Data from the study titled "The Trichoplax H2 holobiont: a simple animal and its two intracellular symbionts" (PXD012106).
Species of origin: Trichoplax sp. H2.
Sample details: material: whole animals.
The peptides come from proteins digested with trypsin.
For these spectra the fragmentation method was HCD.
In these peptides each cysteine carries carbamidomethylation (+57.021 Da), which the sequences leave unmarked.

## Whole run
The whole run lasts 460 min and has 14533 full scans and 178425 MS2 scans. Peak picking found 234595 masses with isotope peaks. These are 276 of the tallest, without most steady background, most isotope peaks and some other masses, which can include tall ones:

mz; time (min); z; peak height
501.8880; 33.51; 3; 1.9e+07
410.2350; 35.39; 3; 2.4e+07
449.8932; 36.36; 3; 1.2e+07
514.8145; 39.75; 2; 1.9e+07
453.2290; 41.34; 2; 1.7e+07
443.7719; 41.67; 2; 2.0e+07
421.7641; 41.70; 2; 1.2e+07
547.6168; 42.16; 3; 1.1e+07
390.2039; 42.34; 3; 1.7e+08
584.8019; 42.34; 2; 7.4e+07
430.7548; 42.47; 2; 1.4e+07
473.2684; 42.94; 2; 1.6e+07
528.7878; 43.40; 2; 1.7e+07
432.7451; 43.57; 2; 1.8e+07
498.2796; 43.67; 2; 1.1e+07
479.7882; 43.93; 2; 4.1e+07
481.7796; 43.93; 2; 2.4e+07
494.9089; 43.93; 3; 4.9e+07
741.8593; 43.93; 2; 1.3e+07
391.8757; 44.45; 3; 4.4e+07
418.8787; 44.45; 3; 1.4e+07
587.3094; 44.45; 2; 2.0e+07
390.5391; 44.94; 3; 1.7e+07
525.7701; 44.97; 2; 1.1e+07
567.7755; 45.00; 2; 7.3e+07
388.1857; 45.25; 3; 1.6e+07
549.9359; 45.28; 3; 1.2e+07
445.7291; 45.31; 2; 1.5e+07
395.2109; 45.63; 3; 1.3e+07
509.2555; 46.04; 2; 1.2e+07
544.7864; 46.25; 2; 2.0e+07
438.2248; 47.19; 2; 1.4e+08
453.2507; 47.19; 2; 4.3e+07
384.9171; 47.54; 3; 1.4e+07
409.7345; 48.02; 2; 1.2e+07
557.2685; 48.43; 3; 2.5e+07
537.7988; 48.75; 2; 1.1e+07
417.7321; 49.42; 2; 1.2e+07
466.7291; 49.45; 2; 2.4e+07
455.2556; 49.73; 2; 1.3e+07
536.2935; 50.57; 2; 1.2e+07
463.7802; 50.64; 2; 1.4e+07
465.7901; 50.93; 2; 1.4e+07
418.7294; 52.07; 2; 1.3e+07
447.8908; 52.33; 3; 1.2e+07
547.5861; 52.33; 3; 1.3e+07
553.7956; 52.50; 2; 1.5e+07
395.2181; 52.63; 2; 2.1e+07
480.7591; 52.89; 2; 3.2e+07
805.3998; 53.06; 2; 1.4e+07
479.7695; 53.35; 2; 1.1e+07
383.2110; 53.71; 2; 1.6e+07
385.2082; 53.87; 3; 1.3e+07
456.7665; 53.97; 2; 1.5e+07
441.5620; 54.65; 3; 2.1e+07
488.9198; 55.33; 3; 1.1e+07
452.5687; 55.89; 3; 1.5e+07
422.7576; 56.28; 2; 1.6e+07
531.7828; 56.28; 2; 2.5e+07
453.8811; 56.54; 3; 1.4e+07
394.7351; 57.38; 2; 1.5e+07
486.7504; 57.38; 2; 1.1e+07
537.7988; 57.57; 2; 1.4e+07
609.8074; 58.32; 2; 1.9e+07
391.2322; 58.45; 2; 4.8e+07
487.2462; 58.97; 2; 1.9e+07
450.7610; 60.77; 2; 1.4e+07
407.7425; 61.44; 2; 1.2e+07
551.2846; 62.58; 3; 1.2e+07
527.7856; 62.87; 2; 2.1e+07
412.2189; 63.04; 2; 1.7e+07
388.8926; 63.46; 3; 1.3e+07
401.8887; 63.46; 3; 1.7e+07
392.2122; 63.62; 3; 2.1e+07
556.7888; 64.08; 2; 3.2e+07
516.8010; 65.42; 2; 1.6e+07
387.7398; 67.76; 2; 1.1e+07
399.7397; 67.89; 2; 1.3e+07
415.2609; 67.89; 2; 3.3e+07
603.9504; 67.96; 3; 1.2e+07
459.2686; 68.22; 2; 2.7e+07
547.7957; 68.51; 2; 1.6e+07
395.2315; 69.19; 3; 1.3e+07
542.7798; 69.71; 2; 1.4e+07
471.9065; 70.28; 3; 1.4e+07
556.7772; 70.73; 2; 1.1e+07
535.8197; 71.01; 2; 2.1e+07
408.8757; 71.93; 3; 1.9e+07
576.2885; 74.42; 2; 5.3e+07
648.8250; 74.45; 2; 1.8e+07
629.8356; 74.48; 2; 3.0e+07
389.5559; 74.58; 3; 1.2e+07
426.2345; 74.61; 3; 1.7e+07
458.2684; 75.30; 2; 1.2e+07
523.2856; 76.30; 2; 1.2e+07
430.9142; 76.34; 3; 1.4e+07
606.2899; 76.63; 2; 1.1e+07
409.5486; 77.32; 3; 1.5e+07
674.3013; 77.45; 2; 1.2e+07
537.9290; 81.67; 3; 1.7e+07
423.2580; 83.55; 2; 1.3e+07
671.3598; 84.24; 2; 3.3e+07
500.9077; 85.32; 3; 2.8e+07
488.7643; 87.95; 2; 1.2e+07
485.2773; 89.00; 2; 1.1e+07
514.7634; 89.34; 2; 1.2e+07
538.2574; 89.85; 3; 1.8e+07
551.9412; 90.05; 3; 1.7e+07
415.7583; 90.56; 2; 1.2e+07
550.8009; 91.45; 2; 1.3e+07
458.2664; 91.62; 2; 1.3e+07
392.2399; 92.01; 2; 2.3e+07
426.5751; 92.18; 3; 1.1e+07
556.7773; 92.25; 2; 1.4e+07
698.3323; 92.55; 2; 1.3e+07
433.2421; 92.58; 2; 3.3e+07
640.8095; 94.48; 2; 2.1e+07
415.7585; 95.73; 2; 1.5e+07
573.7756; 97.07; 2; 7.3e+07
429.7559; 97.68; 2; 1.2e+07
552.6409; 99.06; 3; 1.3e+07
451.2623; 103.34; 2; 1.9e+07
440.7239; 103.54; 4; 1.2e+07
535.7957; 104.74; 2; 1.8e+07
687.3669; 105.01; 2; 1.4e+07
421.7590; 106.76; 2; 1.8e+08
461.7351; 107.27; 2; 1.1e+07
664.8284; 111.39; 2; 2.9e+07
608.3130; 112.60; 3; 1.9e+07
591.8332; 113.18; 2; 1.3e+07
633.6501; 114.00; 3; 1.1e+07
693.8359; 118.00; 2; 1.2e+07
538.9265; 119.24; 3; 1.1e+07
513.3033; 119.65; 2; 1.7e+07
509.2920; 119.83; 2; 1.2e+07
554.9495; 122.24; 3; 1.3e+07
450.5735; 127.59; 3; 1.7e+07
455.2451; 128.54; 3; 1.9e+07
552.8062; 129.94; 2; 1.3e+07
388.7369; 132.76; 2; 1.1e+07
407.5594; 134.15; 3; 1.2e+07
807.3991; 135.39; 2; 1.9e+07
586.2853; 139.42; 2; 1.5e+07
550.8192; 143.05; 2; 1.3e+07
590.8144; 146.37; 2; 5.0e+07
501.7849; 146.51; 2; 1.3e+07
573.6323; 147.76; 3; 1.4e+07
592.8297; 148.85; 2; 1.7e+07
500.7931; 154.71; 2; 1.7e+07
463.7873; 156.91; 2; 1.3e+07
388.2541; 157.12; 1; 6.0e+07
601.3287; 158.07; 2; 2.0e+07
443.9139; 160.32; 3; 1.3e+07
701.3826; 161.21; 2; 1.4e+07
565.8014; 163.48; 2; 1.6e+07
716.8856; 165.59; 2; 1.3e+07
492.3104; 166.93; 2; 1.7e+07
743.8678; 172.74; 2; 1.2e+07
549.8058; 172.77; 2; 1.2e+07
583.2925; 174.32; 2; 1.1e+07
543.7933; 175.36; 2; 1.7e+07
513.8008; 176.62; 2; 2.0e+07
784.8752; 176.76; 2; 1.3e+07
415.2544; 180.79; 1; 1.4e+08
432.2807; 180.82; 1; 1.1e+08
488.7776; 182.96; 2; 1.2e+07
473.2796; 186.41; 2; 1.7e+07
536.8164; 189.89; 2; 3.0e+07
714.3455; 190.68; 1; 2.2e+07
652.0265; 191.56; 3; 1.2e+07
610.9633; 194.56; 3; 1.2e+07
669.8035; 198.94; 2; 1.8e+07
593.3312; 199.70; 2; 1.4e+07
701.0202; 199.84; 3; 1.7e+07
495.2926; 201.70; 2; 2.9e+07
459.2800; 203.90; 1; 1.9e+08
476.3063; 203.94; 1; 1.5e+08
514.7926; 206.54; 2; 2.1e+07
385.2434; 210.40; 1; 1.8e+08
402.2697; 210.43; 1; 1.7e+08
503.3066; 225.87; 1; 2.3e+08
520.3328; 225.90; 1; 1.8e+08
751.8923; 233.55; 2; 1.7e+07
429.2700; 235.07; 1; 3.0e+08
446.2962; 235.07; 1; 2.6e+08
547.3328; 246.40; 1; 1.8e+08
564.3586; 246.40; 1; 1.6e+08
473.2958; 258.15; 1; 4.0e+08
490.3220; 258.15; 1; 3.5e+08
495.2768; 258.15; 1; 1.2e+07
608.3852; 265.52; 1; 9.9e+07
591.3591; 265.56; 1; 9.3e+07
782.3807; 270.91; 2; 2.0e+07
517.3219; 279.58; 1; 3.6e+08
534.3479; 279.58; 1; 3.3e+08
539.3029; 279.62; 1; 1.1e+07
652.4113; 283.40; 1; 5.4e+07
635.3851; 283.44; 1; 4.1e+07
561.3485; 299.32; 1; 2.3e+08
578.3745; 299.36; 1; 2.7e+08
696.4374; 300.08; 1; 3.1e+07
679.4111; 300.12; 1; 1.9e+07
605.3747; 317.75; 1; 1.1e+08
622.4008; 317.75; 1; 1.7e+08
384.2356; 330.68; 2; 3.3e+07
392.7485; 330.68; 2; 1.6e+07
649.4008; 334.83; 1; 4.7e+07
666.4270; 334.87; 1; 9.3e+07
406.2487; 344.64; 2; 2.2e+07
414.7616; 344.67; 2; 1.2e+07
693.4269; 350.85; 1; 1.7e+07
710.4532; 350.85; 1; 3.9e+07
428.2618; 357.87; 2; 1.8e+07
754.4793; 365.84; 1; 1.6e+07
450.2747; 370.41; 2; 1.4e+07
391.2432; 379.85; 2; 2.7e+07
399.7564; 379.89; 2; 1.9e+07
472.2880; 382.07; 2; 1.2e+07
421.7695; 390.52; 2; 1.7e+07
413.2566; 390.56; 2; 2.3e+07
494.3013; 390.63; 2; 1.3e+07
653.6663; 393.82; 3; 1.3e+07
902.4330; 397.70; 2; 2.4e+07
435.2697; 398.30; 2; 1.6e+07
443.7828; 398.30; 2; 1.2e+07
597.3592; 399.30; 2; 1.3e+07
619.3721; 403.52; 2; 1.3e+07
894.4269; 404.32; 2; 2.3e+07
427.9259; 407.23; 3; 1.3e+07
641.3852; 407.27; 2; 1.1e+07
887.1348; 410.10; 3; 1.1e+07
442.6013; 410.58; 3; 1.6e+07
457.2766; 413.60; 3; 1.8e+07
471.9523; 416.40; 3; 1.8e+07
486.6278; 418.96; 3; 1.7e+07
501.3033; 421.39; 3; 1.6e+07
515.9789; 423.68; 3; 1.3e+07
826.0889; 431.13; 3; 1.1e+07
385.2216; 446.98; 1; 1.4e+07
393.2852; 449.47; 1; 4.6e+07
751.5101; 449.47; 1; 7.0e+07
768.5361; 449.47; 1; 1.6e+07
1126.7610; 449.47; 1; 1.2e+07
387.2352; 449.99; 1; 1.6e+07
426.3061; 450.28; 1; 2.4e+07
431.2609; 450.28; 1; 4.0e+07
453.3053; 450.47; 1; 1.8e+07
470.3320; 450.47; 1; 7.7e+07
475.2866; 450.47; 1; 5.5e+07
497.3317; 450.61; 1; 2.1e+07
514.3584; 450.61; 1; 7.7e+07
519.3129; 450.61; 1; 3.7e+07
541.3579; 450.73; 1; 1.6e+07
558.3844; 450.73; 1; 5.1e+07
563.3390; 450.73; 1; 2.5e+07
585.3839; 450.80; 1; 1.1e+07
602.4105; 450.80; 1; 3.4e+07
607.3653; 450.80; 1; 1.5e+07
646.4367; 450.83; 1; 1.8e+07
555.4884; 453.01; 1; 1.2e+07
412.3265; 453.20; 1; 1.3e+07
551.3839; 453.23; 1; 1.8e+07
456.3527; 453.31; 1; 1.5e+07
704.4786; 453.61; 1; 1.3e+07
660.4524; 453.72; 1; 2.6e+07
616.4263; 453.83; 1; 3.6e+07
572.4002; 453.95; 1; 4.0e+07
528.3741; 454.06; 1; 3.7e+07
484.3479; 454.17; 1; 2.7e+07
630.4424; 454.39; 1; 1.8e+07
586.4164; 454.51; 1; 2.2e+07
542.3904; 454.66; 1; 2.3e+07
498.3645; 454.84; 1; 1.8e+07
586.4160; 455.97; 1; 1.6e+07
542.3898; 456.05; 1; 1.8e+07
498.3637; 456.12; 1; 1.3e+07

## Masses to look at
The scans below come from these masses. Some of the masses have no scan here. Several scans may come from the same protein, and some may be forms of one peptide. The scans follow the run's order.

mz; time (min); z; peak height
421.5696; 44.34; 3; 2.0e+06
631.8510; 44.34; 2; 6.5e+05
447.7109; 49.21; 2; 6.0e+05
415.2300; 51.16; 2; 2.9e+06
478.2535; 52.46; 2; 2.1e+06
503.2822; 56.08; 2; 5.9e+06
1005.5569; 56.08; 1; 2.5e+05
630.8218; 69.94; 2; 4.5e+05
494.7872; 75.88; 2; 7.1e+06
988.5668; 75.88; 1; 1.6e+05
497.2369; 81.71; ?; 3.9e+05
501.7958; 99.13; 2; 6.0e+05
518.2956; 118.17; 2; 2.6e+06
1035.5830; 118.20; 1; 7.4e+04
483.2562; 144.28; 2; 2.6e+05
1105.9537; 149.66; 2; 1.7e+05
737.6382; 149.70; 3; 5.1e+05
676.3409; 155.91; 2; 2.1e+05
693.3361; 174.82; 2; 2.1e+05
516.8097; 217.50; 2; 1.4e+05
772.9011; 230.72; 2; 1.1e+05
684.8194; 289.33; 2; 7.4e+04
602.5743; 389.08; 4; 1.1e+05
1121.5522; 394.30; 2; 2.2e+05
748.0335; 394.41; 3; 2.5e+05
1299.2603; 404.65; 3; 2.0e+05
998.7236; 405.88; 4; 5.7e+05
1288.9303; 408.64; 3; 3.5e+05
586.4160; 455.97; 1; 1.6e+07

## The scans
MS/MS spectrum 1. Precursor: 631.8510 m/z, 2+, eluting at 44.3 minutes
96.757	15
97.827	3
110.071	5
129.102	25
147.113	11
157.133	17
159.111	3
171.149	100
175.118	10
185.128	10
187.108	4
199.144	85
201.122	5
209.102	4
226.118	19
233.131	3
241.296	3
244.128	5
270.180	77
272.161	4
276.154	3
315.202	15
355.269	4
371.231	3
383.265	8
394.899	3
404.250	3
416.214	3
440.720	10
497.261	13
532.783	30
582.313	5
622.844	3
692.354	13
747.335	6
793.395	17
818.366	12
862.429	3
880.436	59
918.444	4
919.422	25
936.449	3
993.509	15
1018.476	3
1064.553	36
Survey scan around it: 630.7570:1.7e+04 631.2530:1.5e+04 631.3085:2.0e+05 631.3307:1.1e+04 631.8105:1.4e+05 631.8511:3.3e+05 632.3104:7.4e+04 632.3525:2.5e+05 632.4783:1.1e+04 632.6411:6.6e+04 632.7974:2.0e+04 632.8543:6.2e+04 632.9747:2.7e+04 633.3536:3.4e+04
Candidate: VVALSTSSNKEK
How sure: very strong
Fragment annotation:
- 147.113: y1
- 276.154: y2
- 404.250: y3
- 692.354: y6
- 793.395: y7
- 880.436: y8
- 440.720: y8++
- 993.509: y9
- 497.261: y9++
- 1064.553: y10
- 532.783: y10++
- 582.313: y11++
- 199.144: b2
- 270.180: b3
- 383.265: b4
- 129.102: y1-H2O
- 862.429: y8-H2O
- 171.149: a2
- 355.269: a4
- 622.844: precursor-H2O++
- 157.133: internal AL-CO
- 185.128: internal AL
- 201.122: internal LS
- 272.161: internal ALS
- 371.231: internal VALS

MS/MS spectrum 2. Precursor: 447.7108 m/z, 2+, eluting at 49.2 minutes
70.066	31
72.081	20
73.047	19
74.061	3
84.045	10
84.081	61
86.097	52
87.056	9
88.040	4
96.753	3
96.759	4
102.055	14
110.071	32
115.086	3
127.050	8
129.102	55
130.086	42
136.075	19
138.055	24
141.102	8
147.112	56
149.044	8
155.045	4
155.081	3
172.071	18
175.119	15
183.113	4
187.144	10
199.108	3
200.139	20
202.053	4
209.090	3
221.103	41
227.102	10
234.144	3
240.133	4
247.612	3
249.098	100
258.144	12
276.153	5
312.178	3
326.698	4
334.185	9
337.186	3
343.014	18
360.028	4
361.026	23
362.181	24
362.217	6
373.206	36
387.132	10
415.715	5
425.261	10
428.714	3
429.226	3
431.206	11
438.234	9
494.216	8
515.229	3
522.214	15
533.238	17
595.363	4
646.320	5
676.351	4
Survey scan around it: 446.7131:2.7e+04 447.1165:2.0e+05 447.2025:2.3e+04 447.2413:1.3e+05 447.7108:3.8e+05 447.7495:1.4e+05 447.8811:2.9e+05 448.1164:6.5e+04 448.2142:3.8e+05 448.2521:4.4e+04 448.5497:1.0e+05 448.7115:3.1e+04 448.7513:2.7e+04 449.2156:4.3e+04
Candidate: (pyro)-QHICPEK
How sure: very strong
Fragment annotation:
- 147.112: y1
- 276.153: y2
- 373.206: y3
- 533.238: y4
- 646.320: y5
- 249.098: b2
- 362.181: b3
- 522.214: b4
- 129.102: y1-H2O
- 130.086: y1-NH3
- 258.144: y2-H2O
- 515.229: y4-H2O
- 84.045: a1
- 221.103: a2
- 334.185: a3
- 494.216: a4
- 199.108: internal PE-CO
- 209.090: internal PE-H2O
- 227.102: internal PE
- 387.132: internal CPE
- 70.066: imm(P)
- 84.081: imm(K-NH3)
- 86.097: imm(L/I)
- 102.055: imm(E)
- 110.071: imm(H)

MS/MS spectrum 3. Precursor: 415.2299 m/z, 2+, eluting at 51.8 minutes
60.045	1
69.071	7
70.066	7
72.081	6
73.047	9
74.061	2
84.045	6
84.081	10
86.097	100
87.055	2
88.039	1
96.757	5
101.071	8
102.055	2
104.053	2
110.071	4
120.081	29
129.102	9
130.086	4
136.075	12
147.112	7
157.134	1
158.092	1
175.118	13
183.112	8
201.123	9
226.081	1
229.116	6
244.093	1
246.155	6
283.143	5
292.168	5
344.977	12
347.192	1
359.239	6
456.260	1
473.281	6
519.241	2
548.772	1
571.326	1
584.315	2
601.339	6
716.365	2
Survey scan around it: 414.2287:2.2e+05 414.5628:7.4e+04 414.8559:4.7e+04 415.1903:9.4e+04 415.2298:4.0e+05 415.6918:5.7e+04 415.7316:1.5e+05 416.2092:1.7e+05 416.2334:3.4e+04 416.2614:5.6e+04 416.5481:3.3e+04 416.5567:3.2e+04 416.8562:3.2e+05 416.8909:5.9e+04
Candidate: IDQNLAR
How sure: strong
Fragment annotation:
- 175.118: y1
- 246.155: y2
- 359.239: y3
- 473.281: y4
- 601.339: y5
- 716.365: y6
- 229.116: b2
- 158.092: y1-NH3
- 456.260: y4-NH3
- 201.123: a2
- 244.093: internal DQ
- 84.045: imm(Q-NH3)
- 86.097: imm(L/I)
- 87.055: imm(N)
- 88.039: imm(D)
- 101.071: imm(Q)

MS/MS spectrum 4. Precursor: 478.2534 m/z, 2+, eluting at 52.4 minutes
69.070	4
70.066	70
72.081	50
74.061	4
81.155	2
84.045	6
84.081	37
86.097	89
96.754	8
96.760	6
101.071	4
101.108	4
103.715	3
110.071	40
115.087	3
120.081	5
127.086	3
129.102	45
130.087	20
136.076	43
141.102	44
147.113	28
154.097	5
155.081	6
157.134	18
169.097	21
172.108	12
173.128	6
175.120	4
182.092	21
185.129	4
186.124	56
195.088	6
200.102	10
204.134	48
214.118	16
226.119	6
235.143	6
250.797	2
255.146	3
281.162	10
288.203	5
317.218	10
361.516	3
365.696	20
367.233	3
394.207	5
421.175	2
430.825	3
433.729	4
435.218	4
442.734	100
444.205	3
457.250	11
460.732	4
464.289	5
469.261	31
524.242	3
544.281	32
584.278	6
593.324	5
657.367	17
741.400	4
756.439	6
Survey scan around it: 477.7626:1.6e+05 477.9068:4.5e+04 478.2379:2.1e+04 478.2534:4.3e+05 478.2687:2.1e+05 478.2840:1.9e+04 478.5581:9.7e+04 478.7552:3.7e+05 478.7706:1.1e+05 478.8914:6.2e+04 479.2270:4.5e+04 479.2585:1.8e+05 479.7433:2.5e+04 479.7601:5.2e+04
Candidate: APGHEFIGK
How sure: very strong
Fragment annotation:
- 147.113: y1
- 204.134: y2
- 317.218: y3
- 464.289: y4
- 593.324: y5
- 365.696: y6++
- 394.207: y7++
- 442.734: y8++
- 169.097: b2
- 226.119: b3
- 182.092: b4++
- 129.102: y1-H2O
- 130.087: y1-NH3
- 186.124: y2-H2O
- 433.729: y8-H2O++
- 141.102: a2
- 127.086: internal PG-CO
- 155.081: internal PG
- 195.088: internal GH
- 70.066: imm(P)
- 84.045: imm(E-H2O)
- 84.081: imm(K-NH3)
- 86.097: imm(L/I)
- 101.108: imm(K)
- 110.071: imm(H)
- 120.081: imm(F)
Probably mixed in: QAVISGQPR (2+, m/z 478.27): y1 175.120, b2 200.102, y4 457.250, y5 544.281, y6 657.367, y7 756.439

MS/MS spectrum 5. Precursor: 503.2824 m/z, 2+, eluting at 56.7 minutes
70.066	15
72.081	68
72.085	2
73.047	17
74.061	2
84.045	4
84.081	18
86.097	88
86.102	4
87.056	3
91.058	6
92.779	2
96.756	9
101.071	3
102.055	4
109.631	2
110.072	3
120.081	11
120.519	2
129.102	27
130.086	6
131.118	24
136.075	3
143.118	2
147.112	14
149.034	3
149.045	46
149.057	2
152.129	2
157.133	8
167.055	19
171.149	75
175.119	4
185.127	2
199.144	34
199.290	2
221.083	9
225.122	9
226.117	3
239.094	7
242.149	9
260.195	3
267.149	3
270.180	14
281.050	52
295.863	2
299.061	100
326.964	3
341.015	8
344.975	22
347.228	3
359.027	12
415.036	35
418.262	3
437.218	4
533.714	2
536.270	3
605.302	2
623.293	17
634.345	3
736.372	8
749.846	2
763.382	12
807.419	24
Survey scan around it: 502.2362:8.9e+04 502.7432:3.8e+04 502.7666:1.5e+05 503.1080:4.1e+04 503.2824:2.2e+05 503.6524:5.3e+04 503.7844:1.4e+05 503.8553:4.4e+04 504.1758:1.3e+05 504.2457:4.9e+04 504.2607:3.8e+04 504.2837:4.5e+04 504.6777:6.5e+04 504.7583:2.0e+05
Relative to scan 1, the neutral mass is about 257.14 Da lighter. The peaks in common include that scan's b2, b3 and y1. Moved by the same mass: that scan's y7 to 536.270 (y5 here), y8 to 623.293 (y6 here), y9 to 736.372 (y7 here), y10 to 807.419 (y8 here).
Candidate: VVALSTSSNK
How sure: very strong
Fragment annotation:
- 147.112: y1
- 536.270: y5
- 623.293: y6
- 736.372: y7
- 807.419: y8
- 199.144: b2
- 270.180: b3
- 129.102: y1-H2O
- 130.086: y1-NH3
- 171.149: a2
- 72.081: imm(V)
- 74.061: imm(T)
- 84.081: imm(K-NH3)
- 86.097: imm(L/I)
- 87.056: imm(N)

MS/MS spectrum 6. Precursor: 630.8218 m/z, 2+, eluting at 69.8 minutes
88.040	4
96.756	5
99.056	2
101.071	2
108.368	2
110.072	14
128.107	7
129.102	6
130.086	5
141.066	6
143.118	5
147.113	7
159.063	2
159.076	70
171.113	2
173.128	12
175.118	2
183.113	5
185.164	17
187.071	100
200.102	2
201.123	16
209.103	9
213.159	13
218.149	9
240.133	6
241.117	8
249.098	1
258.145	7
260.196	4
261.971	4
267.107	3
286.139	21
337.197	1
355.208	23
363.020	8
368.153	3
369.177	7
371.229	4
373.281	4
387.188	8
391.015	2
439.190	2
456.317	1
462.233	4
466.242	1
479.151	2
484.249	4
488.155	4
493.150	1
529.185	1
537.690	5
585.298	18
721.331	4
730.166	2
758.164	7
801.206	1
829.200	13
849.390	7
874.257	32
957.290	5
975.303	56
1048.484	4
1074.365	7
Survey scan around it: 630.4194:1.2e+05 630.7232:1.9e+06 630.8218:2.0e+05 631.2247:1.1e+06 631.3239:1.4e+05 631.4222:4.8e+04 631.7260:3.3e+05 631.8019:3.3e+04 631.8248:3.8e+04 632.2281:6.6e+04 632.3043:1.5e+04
Candidate: VLAQQCVDTAR
How sure: strong
Fragment annotation:
- 175.118: y1
- 462.233: y4
- 721.331: y6
- 849.390: y7
- 1048.484: y9
- 213.159: b2
- 185.164: a2
- 88.040: imm(D)
- 101.071: imm(Q)

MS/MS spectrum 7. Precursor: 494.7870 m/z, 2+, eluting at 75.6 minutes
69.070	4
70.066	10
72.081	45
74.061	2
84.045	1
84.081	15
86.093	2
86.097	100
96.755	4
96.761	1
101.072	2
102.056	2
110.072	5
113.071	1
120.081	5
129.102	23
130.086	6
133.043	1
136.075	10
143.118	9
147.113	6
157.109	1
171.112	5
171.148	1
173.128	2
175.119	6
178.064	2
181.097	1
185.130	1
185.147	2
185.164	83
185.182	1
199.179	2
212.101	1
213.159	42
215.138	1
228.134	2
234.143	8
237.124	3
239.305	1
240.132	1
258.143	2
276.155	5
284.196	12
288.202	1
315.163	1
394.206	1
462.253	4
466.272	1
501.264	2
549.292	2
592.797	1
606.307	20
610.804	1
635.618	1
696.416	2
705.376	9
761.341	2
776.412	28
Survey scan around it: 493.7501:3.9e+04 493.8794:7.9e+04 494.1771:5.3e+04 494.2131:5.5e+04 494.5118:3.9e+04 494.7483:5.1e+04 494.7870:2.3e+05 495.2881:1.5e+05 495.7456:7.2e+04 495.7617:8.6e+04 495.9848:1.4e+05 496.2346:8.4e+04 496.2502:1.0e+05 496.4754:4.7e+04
Candidate: IVAVGSSVEK
How sure: very strong
Fragment annotation:
- 147.113: y1
- 276.155: y2
- 462.253: y4
- 606.307: y6
- 705.376: y7
- 776.412: y8
- 213.159: b2
- 284.196: b3
- 129.102: y1-H2O
- 130.086: y1-NH3
- 258.143: y2-H2O
- 185.164: a2
- 143.118: internal VA-CO
- 171.112: internal VA
- 228.134: internal AVG
- 315.163: internal AVGS
- 72.081: imm(V)
- 84.045: imm(E-H2O)
- 84.081: imm(K-NH3)
- 86.097: imm(L/I)
- 102.056: imm(E)

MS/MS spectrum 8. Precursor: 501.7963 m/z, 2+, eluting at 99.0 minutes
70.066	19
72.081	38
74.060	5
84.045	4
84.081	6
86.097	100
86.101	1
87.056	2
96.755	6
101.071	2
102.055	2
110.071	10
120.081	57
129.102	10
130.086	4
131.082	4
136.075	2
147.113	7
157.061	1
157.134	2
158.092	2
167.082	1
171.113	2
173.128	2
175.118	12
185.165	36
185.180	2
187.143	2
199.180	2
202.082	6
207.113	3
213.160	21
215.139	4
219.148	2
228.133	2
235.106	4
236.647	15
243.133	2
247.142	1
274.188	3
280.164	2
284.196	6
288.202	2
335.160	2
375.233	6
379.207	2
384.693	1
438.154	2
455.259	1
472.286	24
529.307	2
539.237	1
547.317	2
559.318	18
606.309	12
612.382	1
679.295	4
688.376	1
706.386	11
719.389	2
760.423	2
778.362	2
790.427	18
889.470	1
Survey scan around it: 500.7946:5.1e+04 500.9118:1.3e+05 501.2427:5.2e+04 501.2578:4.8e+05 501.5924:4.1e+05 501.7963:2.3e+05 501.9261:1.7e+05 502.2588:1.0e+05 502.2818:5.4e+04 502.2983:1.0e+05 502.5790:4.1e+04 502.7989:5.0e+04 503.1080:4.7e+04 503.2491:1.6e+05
Candidate: IVAIGSSVEK
How sure: strong
Fragment annotation:
- 147.113: y1
- 606.309: y6
- 719.389: y7
- 790.427: y8
- 213.160: b2
- 284.196: b3
- 129.102: y1-H2O
- 130.086: y1-NH3
- 185.165: a2
- 171.113: internal VA
- 72.081: imm(V)
- 84.045: imm(E-H2O)
- 84.081: imm(K-NH3)
- 86.097: imm(L/I)
- 102.055: imm(E)
Probably mixed in: IQHCGTVFSPTVR (3+, m/z 501.26): y1 175.118, y2 274.188, y3 375.233, b3 379.207, y4 472.286, b4 539.237, y5 559.318, y6 706.386

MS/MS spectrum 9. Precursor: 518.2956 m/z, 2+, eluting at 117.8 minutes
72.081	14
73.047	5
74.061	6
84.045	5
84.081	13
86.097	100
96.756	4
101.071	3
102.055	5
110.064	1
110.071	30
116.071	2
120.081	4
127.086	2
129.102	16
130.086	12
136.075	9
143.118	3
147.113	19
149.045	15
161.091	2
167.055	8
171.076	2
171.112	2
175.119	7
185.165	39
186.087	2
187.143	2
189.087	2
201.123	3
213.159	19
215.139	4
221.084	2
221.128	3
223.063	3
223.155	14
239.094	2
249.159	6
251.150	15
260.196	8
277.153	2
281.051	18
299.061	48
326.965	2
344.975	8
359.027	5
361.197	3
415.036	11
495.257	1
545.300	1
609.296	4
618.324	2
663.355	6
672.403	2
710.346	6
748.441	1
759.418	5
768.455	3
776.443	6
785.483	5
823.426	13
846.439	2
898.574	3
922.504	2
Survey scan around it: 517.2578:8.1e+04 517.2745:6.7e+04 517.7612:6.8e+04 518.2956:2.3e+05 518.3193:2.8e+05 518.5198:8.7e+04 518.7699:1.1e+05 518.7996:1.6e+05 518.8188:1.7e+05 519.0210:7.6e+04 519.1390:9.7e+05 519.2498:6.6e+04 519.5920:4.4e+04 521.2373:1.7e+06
Candidate: IVLTNSNFK
How sure: very strong
Fragment annotation:
- 147.113: y1
- 495.257: y4
- 609.296: y5
- 710.346: y6
- 823.426: y7
- 922.504: y8
- 213.159: b2
- 129.102: y1-H2O
- 130.086: y1-NH3
- 277.153: y2-NH3
- 185.165: a2
- 187.143: internal LT-CO
- 215.139: internal LT
- 72.081: imm(V)
- 74.061: imm(T)
- 84.081: imm(K-NH3)
- 86.097: imm(L/I)
- 120.081: imm(F)
Probably mixed in: HLQNIGLLK (2+, m/z 518.32): b2 251.150, y2 260.196, b6 663.355, b7 776.443, y7 785.483, y8 898.574

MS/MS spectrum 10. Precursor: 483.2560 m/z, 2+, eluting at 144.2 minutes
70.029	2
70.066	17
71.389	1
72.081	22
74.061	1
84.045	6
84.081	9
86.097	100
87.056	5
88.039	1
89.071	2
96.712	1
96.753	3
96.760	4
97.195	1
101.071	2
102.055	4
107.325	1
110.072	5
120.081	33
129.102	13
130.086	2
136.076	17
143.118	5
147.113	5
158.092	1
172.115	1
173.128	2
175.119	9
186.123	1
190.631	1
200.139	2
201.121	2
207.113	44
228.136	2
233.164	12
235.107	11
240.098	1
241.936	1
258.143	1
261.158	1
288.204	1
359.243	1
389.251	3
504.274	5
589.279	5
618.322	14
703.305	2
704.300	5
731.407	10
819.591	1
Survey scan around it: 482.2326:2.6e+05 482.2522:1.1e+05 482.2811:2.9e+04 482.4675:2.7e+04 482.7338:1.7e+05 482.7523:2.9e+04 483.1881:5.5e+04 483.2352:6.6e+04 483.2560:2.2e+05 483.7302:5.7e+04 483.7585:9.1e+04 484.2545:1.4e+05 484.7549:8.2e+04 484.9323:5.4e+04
Candidate: SFINDTLR
How sure: very strong
Fragment annotation:
- 175.119: y1
- 288.204: y2
- 389.251: y3
- 504.274: y4
- 618.322: y5
- 731.407: y6
- 235.107: b2
- 158.092: y1-NH3
- 207.113: a2
- 200.139: internal IN-CO
- 228.136: internal IN
- 233.164: internal FI-CO
- 261.158: internal FI
- 74.061: imm(T)
- 86.097: imm(L/I)
- 87.056: imm(N)
- 88.039: imm(D)
- 120.081: imm(F)

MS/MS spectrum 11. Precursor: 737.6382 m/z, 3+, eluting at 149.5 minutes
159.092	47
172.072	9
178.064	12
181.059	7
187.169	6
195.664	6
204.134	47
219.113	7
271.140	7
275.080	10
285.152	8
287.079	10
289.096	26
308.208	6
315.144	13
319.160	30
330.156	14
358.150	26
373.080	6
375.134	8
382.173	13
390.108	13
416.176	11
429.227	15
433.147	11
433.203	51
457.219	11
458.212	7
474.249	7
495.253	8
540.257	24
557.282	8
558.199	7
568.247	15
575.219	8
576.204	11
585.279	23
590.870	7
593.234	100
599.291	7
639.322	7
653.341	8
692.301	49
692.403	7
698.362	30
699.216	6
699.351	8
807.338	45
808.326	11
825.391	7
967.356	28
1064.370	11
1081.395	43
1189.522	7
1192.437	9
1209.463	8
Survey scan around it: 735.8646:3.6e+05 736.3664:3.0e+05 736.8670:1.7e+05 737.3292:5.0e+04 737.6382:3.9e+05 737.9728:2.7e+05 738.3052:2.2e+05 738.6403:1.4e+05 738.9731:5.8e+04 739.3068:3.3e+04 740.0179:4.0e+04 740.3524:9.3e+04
Candidate: VGGGWQLGSCQNCDVCNDGK
How sure: very strong
Fragment annotation:
- 204.134: y2
- 319.160: y3
- 433.203: y4
- 593.234: y5
- 692.301: y6
- 967.356: y8
- 1081.395: y9
- 1209.463: y10
- 271.140: b4
- 457.219: b5
- 585.279: b6
- 698.362: b7
- 416.176: y4-NH3
- 575.219: y5-H2O
- 576.204: y5-NH3
- 1064.370: y9-NH3
- 1192.437: y10-NH3
- 568.247: b6-NH3
- 825.391: b9-NH3
- 557.282: a6
- 172.072: internal GGG
- 275.080: internal NC
- 289.096: internal CQ
- 315.144: internal WQ
- 358.150: internal GGGW
- 375.134: internal CDV
- 390.108: internal NCD
- 433.147: internal GSCQ
- 159.092: imm(W)

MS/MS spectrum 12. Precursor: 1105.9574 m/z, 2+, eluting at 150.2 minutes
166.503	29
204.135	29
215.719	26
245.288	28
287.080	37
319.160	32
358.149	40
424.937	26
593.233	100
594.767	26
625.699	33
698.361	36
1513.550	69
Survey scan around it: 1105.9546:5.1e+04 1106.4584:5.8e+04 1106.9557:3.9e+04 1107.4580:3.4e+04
The same neutral mass as scan 11, at another charge. The peaks in common include that scan's b7, y2, y3 and y5.
Candidate: VGGGWQLGSCQNCDVCNDGK
How sure: weak
Fragment annotation:
- 204.135: y2
- 319.160: y3
- 593.233: y5
- 1513.550: y13
- 698.361: b7
- 358.149: internal GGGW

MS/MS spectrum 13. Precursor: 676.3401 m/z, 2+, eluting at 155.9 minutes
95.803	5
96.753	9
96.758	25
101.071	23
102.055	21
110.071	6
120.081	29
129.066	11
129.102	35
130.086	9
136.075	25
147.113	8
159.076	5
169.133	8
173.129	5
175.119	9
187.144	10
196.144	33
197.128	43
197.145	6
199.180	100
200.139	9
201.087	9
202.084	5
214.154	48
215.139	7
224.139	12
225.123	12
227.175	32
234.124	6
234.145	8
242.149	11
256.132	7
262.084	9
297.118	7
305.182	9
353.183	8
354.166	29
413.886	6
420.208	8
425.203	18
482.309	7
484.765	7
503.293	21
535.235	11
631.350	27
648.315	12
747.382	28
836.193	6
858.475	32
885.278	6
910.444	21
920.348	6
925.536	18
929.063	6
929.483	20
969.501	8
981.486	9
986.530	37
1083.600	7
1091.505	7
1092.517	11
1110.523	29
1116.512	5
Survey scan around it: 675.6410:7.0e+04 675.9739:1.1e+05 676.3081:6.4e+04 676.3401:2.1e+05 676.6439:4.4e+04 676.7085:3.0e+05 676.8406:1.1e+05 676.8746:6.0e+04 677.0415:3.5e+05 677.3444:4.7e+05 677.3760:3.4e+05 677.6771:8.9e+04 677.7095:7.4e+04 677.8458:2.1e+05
Candidate: QIEAYVIDDASK
How sure: very strong
Fragment annotation:
- 147.113: y1
- 234.145: y2
- 305.182: y3
- 420.208: y4
- 535.235: y5
- 648.315: y6
- 747.382: y7
- 910.444: y8
- 981.486: y9
- 1110.523: y10
- 242.149: b2
- 129.102: y1-H2O
- 130.086: y1-NH3
- 1092.517: y10-H2O
- 224.139: b2-H2O
- 225.123: b2-NH3
- 353.183: b3-H2O
- 354.166: b3-NH3
- 425.203: b4-NH3
- 101.071: a1
- 214.154: a2
- 102.055: imm(E)
- 136.075: imm(Y)

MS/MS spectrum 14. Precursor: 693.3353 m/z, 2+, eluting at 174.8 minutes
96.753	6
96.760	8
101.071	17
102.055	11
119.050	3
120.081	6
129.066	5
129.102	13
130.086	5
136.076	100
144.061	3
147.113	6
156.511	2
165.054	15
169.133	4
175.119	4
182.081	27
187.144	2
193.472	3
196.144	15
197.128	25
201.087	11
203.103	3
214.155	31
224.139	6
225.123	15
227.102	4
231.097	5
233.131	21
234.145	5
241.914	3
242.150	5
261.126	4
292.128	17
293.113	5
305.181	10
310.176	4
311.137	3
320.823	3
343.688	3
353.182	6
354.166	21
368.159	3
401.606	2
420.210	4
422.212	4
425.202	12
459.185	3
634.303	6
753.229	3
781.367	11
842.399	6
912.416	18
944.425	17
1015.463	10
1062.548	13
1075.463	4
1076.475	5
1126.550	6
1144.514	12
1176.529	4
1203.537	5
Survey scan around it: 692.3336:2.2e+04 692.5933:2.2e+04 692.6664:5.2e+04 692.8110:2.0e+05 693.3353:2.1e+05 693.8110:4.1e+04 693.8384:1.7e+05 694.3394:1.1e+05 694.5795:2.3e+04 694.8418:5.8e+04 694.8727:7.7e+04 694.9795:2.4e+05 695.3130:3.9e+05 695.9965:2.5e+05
Candidate: QIEAYFVDDASK
How sure: very strong
Fragment annotation:
- 147.113: y1
- 234.145: y2
- 305.181: y3
- 420.210: y4
- 634.303: y6
- 781.367: y7
- 1015.463: y9
- 1144.514: y10
- 242.150: b2
- 129.102: y1-H2O
- 130.086: y1-NH3
- 224.139: b2-H2O
- 225.123: b2-NH3
- 353.182: b3-H2O
- 354.166: b3-NH3
- 425.202: b4-NH3
- 101.071: a1
- 214.155: a2
- 201.087: internal EA
- 311.137: internal YF
- 102.055: imm(E)
- 120.081: imm(F)
- 136.076: imm(Y)

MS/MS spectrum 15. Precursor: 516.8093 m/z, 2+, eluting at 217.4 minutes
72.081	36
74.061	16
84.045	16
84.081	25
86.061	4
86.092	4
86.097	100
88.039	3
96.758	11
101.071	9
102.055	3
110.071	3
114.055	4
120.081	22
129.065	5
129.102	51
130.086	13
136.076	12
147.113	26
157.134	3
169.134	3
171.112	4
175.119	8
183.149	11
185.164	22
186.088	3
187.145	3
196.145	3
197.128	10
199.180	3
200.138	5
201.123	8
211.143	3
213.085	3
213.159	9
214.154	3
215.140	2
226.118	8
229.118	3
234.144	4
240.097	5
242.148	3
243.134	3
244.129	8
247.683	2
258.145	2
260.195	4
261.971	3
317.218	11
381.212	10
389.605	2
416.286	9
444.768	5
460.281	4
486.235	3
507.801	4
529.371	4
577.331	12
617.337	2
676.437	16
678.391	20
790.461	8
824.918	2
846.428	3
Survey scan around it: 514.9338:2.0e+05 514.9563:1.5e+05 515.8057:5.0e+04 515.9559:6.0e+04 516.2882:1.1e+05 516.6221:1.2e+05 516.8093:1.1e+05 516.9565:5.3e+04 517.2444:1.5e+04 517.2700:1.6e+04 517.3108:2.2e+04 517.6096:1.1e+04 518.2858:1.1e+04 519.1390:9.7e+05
Candidate: (ac)-ADKFIVGLK
How sure: very strong
Fragment annotation:
- 147.113: y1
- 260.195: y2
- 317.218: y3
- 416.286: y4
- 529.371: y5
- 676.437: y6
- 460.281: y8++
- 114.055: b1
- 617.337: b5
- 129.102: y1-H2O
- 130.086: y1-NH3
- 486.235: b4-H2O
- 86.061: a1
- 507.801: precursor-H2O++
- 171.112: internal GL
- 185.164: internal IV-CO
- 213.159: internal IV
- 244.129: internal DK
- 72.081: imm(V)
- 84.081: imm(K-NH3)
- 86.097: imm(L/I)
- 88.039: imm(D)
- 120.081: imm(F)

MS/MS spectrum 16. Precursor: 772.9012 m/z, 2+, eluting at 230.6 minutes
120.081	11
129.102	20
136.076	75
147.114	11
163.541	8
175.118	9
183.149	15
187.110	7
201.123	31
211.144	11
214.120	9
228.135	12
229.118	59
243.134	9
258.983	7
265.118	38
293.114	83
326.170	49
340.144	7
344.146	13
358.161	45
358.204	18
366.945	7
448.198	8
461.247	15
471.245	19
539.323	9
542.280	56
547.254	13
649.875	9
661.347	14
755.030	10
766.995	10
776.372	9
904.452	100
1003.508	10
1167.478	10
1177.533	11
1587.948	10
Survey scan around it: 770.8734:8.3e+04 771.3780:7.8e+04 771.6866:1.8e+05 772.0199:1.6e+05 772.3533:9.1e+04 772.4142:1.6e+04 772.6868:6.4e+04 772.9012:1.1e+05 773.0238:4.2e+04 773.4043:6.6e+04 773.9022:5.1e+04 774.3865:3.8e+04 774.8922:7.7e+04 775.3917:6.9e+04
Candidate: DLELAVPGTYQPNK
How sure: very strong
Fragment annotation:
- 147.114: y1
- 358.204: y3
- 904.452: y8
- 1003.508: y9
- 229.118: b2
- 358.161: b3
- 471.245: b4
- 542.280: b5
- 129.102: y1-H2O
- 201.123: a2
- 243.134: internal LE
- 265.118: internal TY
- 547.254: internal PGTYQ
- 136.076: imm(Y)

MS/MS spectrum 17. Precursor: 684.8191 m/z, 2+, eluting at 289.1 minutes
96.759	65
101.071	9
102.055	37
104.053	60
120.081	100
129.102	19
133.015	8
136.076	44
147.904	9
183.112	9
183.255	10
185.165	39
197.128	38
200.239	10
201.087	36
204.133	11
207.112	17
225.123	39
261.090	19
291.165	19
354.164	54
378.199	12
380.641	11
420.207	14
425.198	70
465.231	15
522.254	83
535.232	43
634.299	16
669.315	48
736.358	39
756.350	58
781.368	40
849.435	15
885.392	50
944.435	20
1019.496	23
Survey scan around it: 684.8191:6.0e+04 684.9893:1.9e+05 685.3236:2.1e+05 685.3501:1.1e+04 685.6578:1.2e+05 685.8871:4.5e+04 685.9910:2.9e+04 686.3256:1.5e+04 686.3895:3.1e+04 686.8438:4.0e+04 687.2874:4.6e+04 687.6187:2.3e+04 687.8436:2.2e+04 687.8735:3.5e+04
Relative to scan 14, this peptide measures about 17.03 Da lighter. Shared peaks include scan 14's y4, y6 and y7. Shifted by that mass: scan 14's b2 to 225.123.
Candidate: (pyro)-QIEAYFVDDASK
How sure: very strong
Fragment annotation:
- 420.207: y4
- 535.232: y5
- 634.299: y6
- 781.368: y7
- 944.435: y8
- 225.123: b2
- 354.164: b3
- 425.198: b4
- 129.102: y1-H2O
- 207.112: b2-H2O
- 197.128: a2
- 201.087: internal EA
- 101.071: imm(Q)
- 102.055: imm(E)
- 120.081: imm(F)
- 136.076: imm(Y)
Probably mixed in: IVDGHDVISTMESFGSSSGK (3+, m/z 684.99): y2 204.133, y3 291.165, y4 378.199, y5 465.231, y7 669.315, b7 736.358, y8 756.350, y9 885.392

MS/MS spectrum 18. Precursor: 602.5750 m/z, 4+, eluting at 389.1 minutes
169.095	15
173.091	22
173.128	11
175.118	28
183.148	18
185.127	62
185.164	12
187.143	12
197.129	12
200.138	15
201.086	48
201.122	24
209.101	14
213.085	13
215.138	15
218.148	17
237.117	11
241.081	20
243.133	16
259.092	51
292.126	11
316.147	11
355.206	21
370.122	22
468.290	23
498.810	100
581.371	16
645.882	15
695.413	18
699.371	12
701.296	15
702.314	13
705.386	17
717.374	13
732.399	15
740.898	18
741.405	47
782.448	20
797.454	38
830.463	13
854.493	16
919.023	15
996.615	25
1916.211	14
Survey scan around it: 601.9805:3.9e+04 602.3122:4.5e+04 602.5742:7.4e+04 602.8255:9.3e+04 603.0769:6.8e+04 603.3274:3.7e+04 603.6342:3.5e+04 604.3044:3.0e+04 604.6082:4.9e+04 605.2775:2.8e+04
Candidate: IAEEEELIAKEQELSNLLHAK
How sure: very strong
Fragment annotation:
- 218.148: y2
- 355.206: y3
- 468.290: y4
- 581.371: y5
- 695.413: y6
- 782.448: y7
- 705.386: y12++
- 740.898: y13++
- 797.454: y14++
- 185.127: b2
- 701.296: b6
- 200.138: y2-H2O
- 201.122: y2-NH3
- 732.399: y13-NH3++

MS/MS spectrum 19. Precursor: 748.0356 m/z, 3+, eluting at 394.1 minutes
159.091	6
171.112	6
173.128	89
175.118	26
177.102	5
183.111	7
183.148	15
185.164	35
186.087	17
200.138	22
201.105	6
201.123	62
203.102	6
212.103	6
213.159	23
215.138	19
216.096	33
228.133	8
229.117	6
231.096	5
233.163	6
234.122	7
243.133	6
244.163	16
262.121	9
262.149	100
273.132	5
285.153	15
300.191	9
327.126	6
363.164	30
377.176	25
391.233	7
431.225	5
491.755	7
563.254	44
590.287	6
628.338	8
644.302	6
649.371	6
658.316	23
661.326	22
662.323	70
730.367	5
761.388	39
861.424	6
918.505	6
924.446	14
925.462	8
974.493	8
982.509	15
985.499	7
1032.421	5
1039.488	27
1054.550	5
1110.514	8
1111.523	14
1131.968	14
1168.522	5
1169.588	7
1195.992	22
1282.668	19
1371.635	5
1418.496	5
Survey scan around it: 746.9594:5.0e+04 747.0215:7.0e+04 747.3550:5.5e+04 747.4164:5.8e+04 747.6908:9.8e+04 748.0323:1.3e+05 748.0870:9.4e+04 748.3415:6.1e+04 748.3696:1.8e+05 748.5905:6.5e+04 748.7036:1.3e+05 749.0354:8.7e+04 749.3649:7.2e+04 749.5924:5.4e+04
Candidate: TNFINAPIGGFADYVVWDSR
How sure: very strong
Fragment annotation:
- 175.118: y1
- 262.149: y2
- 377.176: y3
- 563.254: y4
- 662.323: y5
- 761.388: y6
- 924.446: y7
- 1039.488: y8
- 1110.514: y9
- 1371.635: y12
- 216.096: b2
- 363.164: b3
- 590.287: b5
- 661.326: b6
- 985.499: b10
- 644.302: b6-NH3
- 171.112: internal IG
- 186.087: internal NA
- 200.138: internal IN-CO
- 228.133: internal IN
- 159.091: imm(W)

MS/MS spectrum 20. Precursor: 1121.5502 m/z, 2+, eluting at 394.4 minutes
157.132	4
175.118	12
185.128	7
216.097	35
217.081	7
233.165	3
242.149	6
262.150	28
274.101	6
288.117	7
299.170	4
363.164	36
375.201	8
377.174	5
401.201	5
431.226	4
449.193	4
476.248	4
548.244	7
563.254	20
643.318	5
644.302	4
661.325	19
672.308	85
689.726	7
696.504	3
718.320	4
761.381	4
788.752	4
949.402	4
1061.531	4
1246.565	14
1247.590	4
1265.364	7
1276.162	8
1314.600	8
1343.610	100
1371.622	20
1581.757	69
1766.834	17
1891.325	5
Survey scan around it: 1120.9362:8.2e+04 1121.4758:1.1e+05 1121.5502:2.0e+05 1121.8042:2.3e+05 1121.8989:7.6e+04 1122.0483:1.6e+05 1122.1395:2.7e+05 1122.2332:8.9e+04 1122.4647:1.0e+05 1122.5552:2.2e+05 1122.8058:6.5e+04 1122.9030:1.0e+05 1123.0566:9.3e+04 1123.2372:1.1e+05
Same neutral mass as scan 19, at another charge and at about the same time. The peaks in common include that scan's b3, b6, y1, y2, y3, y4, y6 and y12.
Candidate: TNFINAPIGGFADYVVWDSR
How sure: very strong
Fragment annotation:
- 175.118: y1
- 262.150: y2
- 377.174: y3
- 563.254: y4
- 761.381: y6
- 1314.600: y11
- 1371.622: y12
- 1581.757: y14
- 1766.834: y16
- 216.097: b2
- 363.164: b3
- 476.248: b4
- 661.325: b6
- 643.318: b6-H2O
- 644.302: b6-NH3
- 299.170: internal INA
- 375.201: internal NFI

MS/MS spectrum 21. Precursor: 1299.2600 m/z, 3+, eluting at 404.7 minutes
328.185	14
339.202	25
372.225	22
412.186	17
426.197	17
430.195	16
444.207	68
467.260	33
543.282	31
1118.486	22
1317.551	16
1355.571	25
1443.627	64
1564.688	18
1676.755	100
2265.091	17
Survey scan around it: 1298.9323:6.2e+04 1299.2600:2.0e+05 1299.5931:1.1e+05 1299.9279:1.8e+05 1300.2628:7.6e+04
Candidate: SQIDVPQLQPLDVLMNIECCSVCHTDFYCPAGK picked at isotope +1
How sure: weak
Fragment annotation:
- 372.225: y4
- 1355.571: y11
- 1443.627: y24++
- 1676.755: y28++
- 444.207: b4
- 543.282: b5
- 426.197: b4-H2O
- 328.185: internal IDV
- 339.202: internal PQL
- 467.260: internal PQLQ

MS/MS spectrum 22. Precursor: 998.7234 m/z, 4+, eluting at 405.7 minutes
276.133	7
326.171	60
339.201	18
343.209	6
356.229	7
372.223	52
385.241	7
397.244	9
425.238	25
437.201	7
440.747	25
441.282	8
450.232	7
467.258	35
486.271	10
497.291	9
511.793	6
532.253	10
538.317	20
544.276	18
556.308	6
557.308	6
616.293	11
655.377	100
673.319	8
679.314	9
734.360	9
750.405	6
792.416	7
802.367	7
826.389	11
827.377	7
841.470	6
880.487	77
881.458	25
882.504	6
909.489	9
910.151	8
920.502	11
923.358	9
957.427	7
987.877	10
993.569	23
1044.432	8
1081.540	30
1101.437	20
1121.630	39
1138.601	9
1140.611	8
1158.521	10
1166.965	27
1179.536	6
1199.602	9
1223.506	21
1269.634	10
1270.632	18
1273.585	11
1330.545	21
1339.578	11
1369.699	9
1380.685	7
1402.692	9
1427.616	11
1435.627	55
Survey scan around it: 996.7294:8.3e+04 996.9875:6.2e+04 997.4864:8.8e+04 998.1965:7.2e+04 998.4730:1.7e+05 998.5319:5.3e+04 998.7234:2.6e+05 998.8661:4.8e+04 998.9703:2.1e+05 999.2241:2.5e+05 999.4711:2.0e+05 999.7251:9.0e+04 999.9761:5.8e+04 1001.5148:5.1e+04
Candidate: KAQIDVPQLQPLDVLMNIECCSVCHTDFFCPAGK picked at isotope +1
How sure: very strong
Fragment annotation:
- 372.223: y4
- 532.253: y5
- 679.314: y6
- 826.389: y7
- 1179.536: y10
- 923.358: y15++
- 987.877: y16++
- 1044.432: y17++
- 1101.437: y18++
- 1166.965: y19++
- 1223.506: y20++
- 1330.545: y22++
- 1435.627: y24++
- 957.427: y24+++
- 441.282: b4
- 556.308: b5
- 655.377: b6
- 880.487: b8
- 440.747: b8++
- 993.569: b9
- 497.291: b9++
- 1121.630: b10
- 326.171: internal PLD
- 339.201: internal PQL
- 425.238: internal IDVP
- 467.258: internal PQLQ
- 557.308: b5 M+1

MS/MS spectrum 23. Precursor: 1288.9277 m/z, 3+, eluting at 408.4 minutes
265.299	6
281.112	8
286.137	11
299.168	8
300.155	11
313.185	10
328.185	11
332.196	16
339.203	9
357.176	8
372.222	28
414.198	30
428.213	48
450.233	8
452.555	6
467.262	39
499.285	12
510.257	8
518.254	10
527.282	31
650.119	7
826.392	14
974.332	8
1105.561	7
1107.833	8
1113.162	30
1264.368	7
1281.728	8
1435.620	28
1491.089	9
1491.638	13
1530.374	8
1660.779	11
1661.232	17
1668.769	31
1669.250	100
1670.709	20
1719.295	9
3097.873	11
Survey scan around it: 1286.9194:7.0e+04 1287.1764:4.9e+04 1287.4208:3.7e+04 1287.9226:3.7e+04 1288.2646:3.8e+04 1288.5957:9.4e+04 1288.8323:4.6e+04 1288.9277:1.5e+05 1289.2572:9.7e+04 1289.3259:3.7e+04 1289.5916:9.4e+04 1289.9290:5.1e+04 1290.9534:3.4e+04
Candidate: AQIDVPQLQPLDVLMNIECCSVCHTDFFCPAGK picked at isotope +2
How sure: very weak
Alternative assignments: AQIDVPQLQ(deam)PLDVLMNIECCSVCHTDFFCPAGK picked at isotope +1 (very weak); AQIDVPQ(deam)LQPLDVLMNIECCSVCHTDFFCPAGK picked at isotope +1 (very weak)
Fragment annotation, assuming the first:
- 372.222: y4
- 826.392: y7
- 1435.620: y24++
- 1668.769: y28++
- 313.185: b3
- 428.213: b4
- 527.282: b5
- 510.257: b5-NH3
- 499.285: a5
- 328.185: internal IDV
- 339.203: internal PQL
- 357.176: internal QID
- 467.262: internal PQLQ

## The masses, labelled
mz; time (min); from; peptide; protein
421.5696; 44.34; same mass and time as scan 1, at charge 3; VVALSTSSNKEK; Enoyl reductase (ER) domain-containing protein (B3S894)
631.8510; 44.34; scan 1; VVALSTSSNKEK; Enoyl reductase (ER) domain-containing protein (B3S894)
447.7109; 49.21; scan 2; (pyro)-QHICPEK; Enoyl reductase (ER) domain-containing protein (B3S894)
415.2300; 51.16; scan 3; IDQNLAR; Enoyl reductase (ER) domain-containing protein (B3S894)
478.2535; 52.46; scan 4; APGHEFIGK; Enoyl reductase (ER) domain-containing protein (B3S894)
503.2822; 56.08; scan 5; VVALSTSSNK; Enoyl reductase (ER) domain-containing protein (B3S894)
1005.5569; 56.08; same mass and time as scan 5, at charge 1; VVALSTSSNK; Enoyl reductase (ER) domain-containing protein (B3S894)
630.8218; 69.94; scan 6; VLAQQCVDTAR; Serine/threonine-protein kinase TOR (B3RZI2)
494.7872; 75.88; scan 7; IVAVGSSVEK; Enoyl reductase (ER) domain-containing protein (B3S894)
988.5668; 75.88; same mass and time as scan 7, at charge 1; IVAVGSSVEK; Enoyl reductase (ER) domain-containing protein (B3S894)
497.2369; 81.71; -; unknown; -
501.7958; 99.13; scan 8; IVAIGSSVEK; a variant or close relative of Enoyl reductase (ER) domain-containing protein (B3S894)
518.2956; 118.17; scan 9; IVLTNSNFK; Enoyl reductase (ER) domain-containing protein (B3S894)
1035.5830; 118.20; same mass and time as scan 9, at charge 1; IVLTNSNFK; Enoyl reductase (ER) domain-containing protein (B3S894)
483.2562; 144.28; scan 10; SFINDTLR; Cwf15/Cwc15 cell cycle control protein (B3RTY2)
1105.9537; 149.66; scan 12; VGGGWQLGSCQNCDVCNDGK (uncertain); Enoyl reductase (ER) domain-containing protein (B3S894), if the peptide is right
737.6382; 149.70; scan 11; VGGGWQLGSCQNCDVCNDGK; Enoyl reductase (ER) domain-containing protein (B3S894)
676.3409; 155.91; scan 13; QIEAYVIDDASK; a variant or close relative of Enoyl reductase (ER) domain-containing protein (B3S894)
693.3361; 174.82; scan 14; QIEAYFVDDASK; Enoyl reductase (ER) domain-containing protein (B3S894)
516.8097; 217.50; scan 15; (ac)-ADKFIVGLK; Serine/threonine-protein kinase TOR (B3RZI2)
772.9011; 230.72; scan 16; DLELAVPGTYQPNK; Serine/threonine-protein kinase TOR (B3RZI2)
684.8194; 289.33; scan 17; (pyro)-QIEAYFVDDASK; Enoyl reductase (ER) domain-containing protein (B3S894)
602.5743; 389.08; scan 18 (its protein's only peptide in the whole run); IAEEEELIAKEQELSNLLHAK; U3 small nucleolar RNA-associated protein 13 C-terminal domain-containing protein (B3RW67) (rests on one peptide)
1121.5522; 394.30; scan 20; TNFINAPIGGFADYVVWDSR; Enoyl reductase (ER) domain-containing protein (B3S894)
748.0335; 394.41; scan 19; TNFINAPIGGFADYVVWDSR; Enoyl reductase (ER) domain-containing protein (B3S894)
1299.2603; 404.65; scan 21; SQIDVPQLQPLDVLMNIECCSVCHTDFYCPAGK picked at isotope +1 (uncertain); a variant or close relative of Enoyl reductase (ER) domain-containing protein (B3S894), if the peptide is right
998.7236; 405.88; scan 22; KAQIDVPQLQPLDVLMNIECCSVCHTDFFCPAGK picked at isotope +1; Enoyl reductase (ER) domain-containing protein (B3S894)
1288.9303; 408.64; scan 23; AQIDVPQLQPLDVLMNIECCSVCHTDFFCPAGK picked at isotope +2 (only a guess); Enoyl reductase (ER) domain-containing protein (B3S894), if the peptide is right
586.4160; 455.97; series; probably an ethoxylated polymer, in a series with steps of C2H4O; -

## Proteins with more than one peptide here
- Scans 1, 2, 3, 4, 5, 7, 8, 9, 11, 13, 14, 17, 19, 20 and 22: 13 peptides of Enoyl reductase (ER) domain-containing protein (TRIADDRAFT_60455, B3S894, Trichoplax adhaerens) or of its close relatives. Scans 12, 21 and 23 may belong here too.
- Scans 6, 15 and 16: 3 peptides of Serine/threonine-protein kinase TOR (TRIADDRAFT_57462, B3RZI2, Trichoplax adhaerens). These scans cover residues 2-10, 1568-1578 and 2098-2111 of its 2534 residues.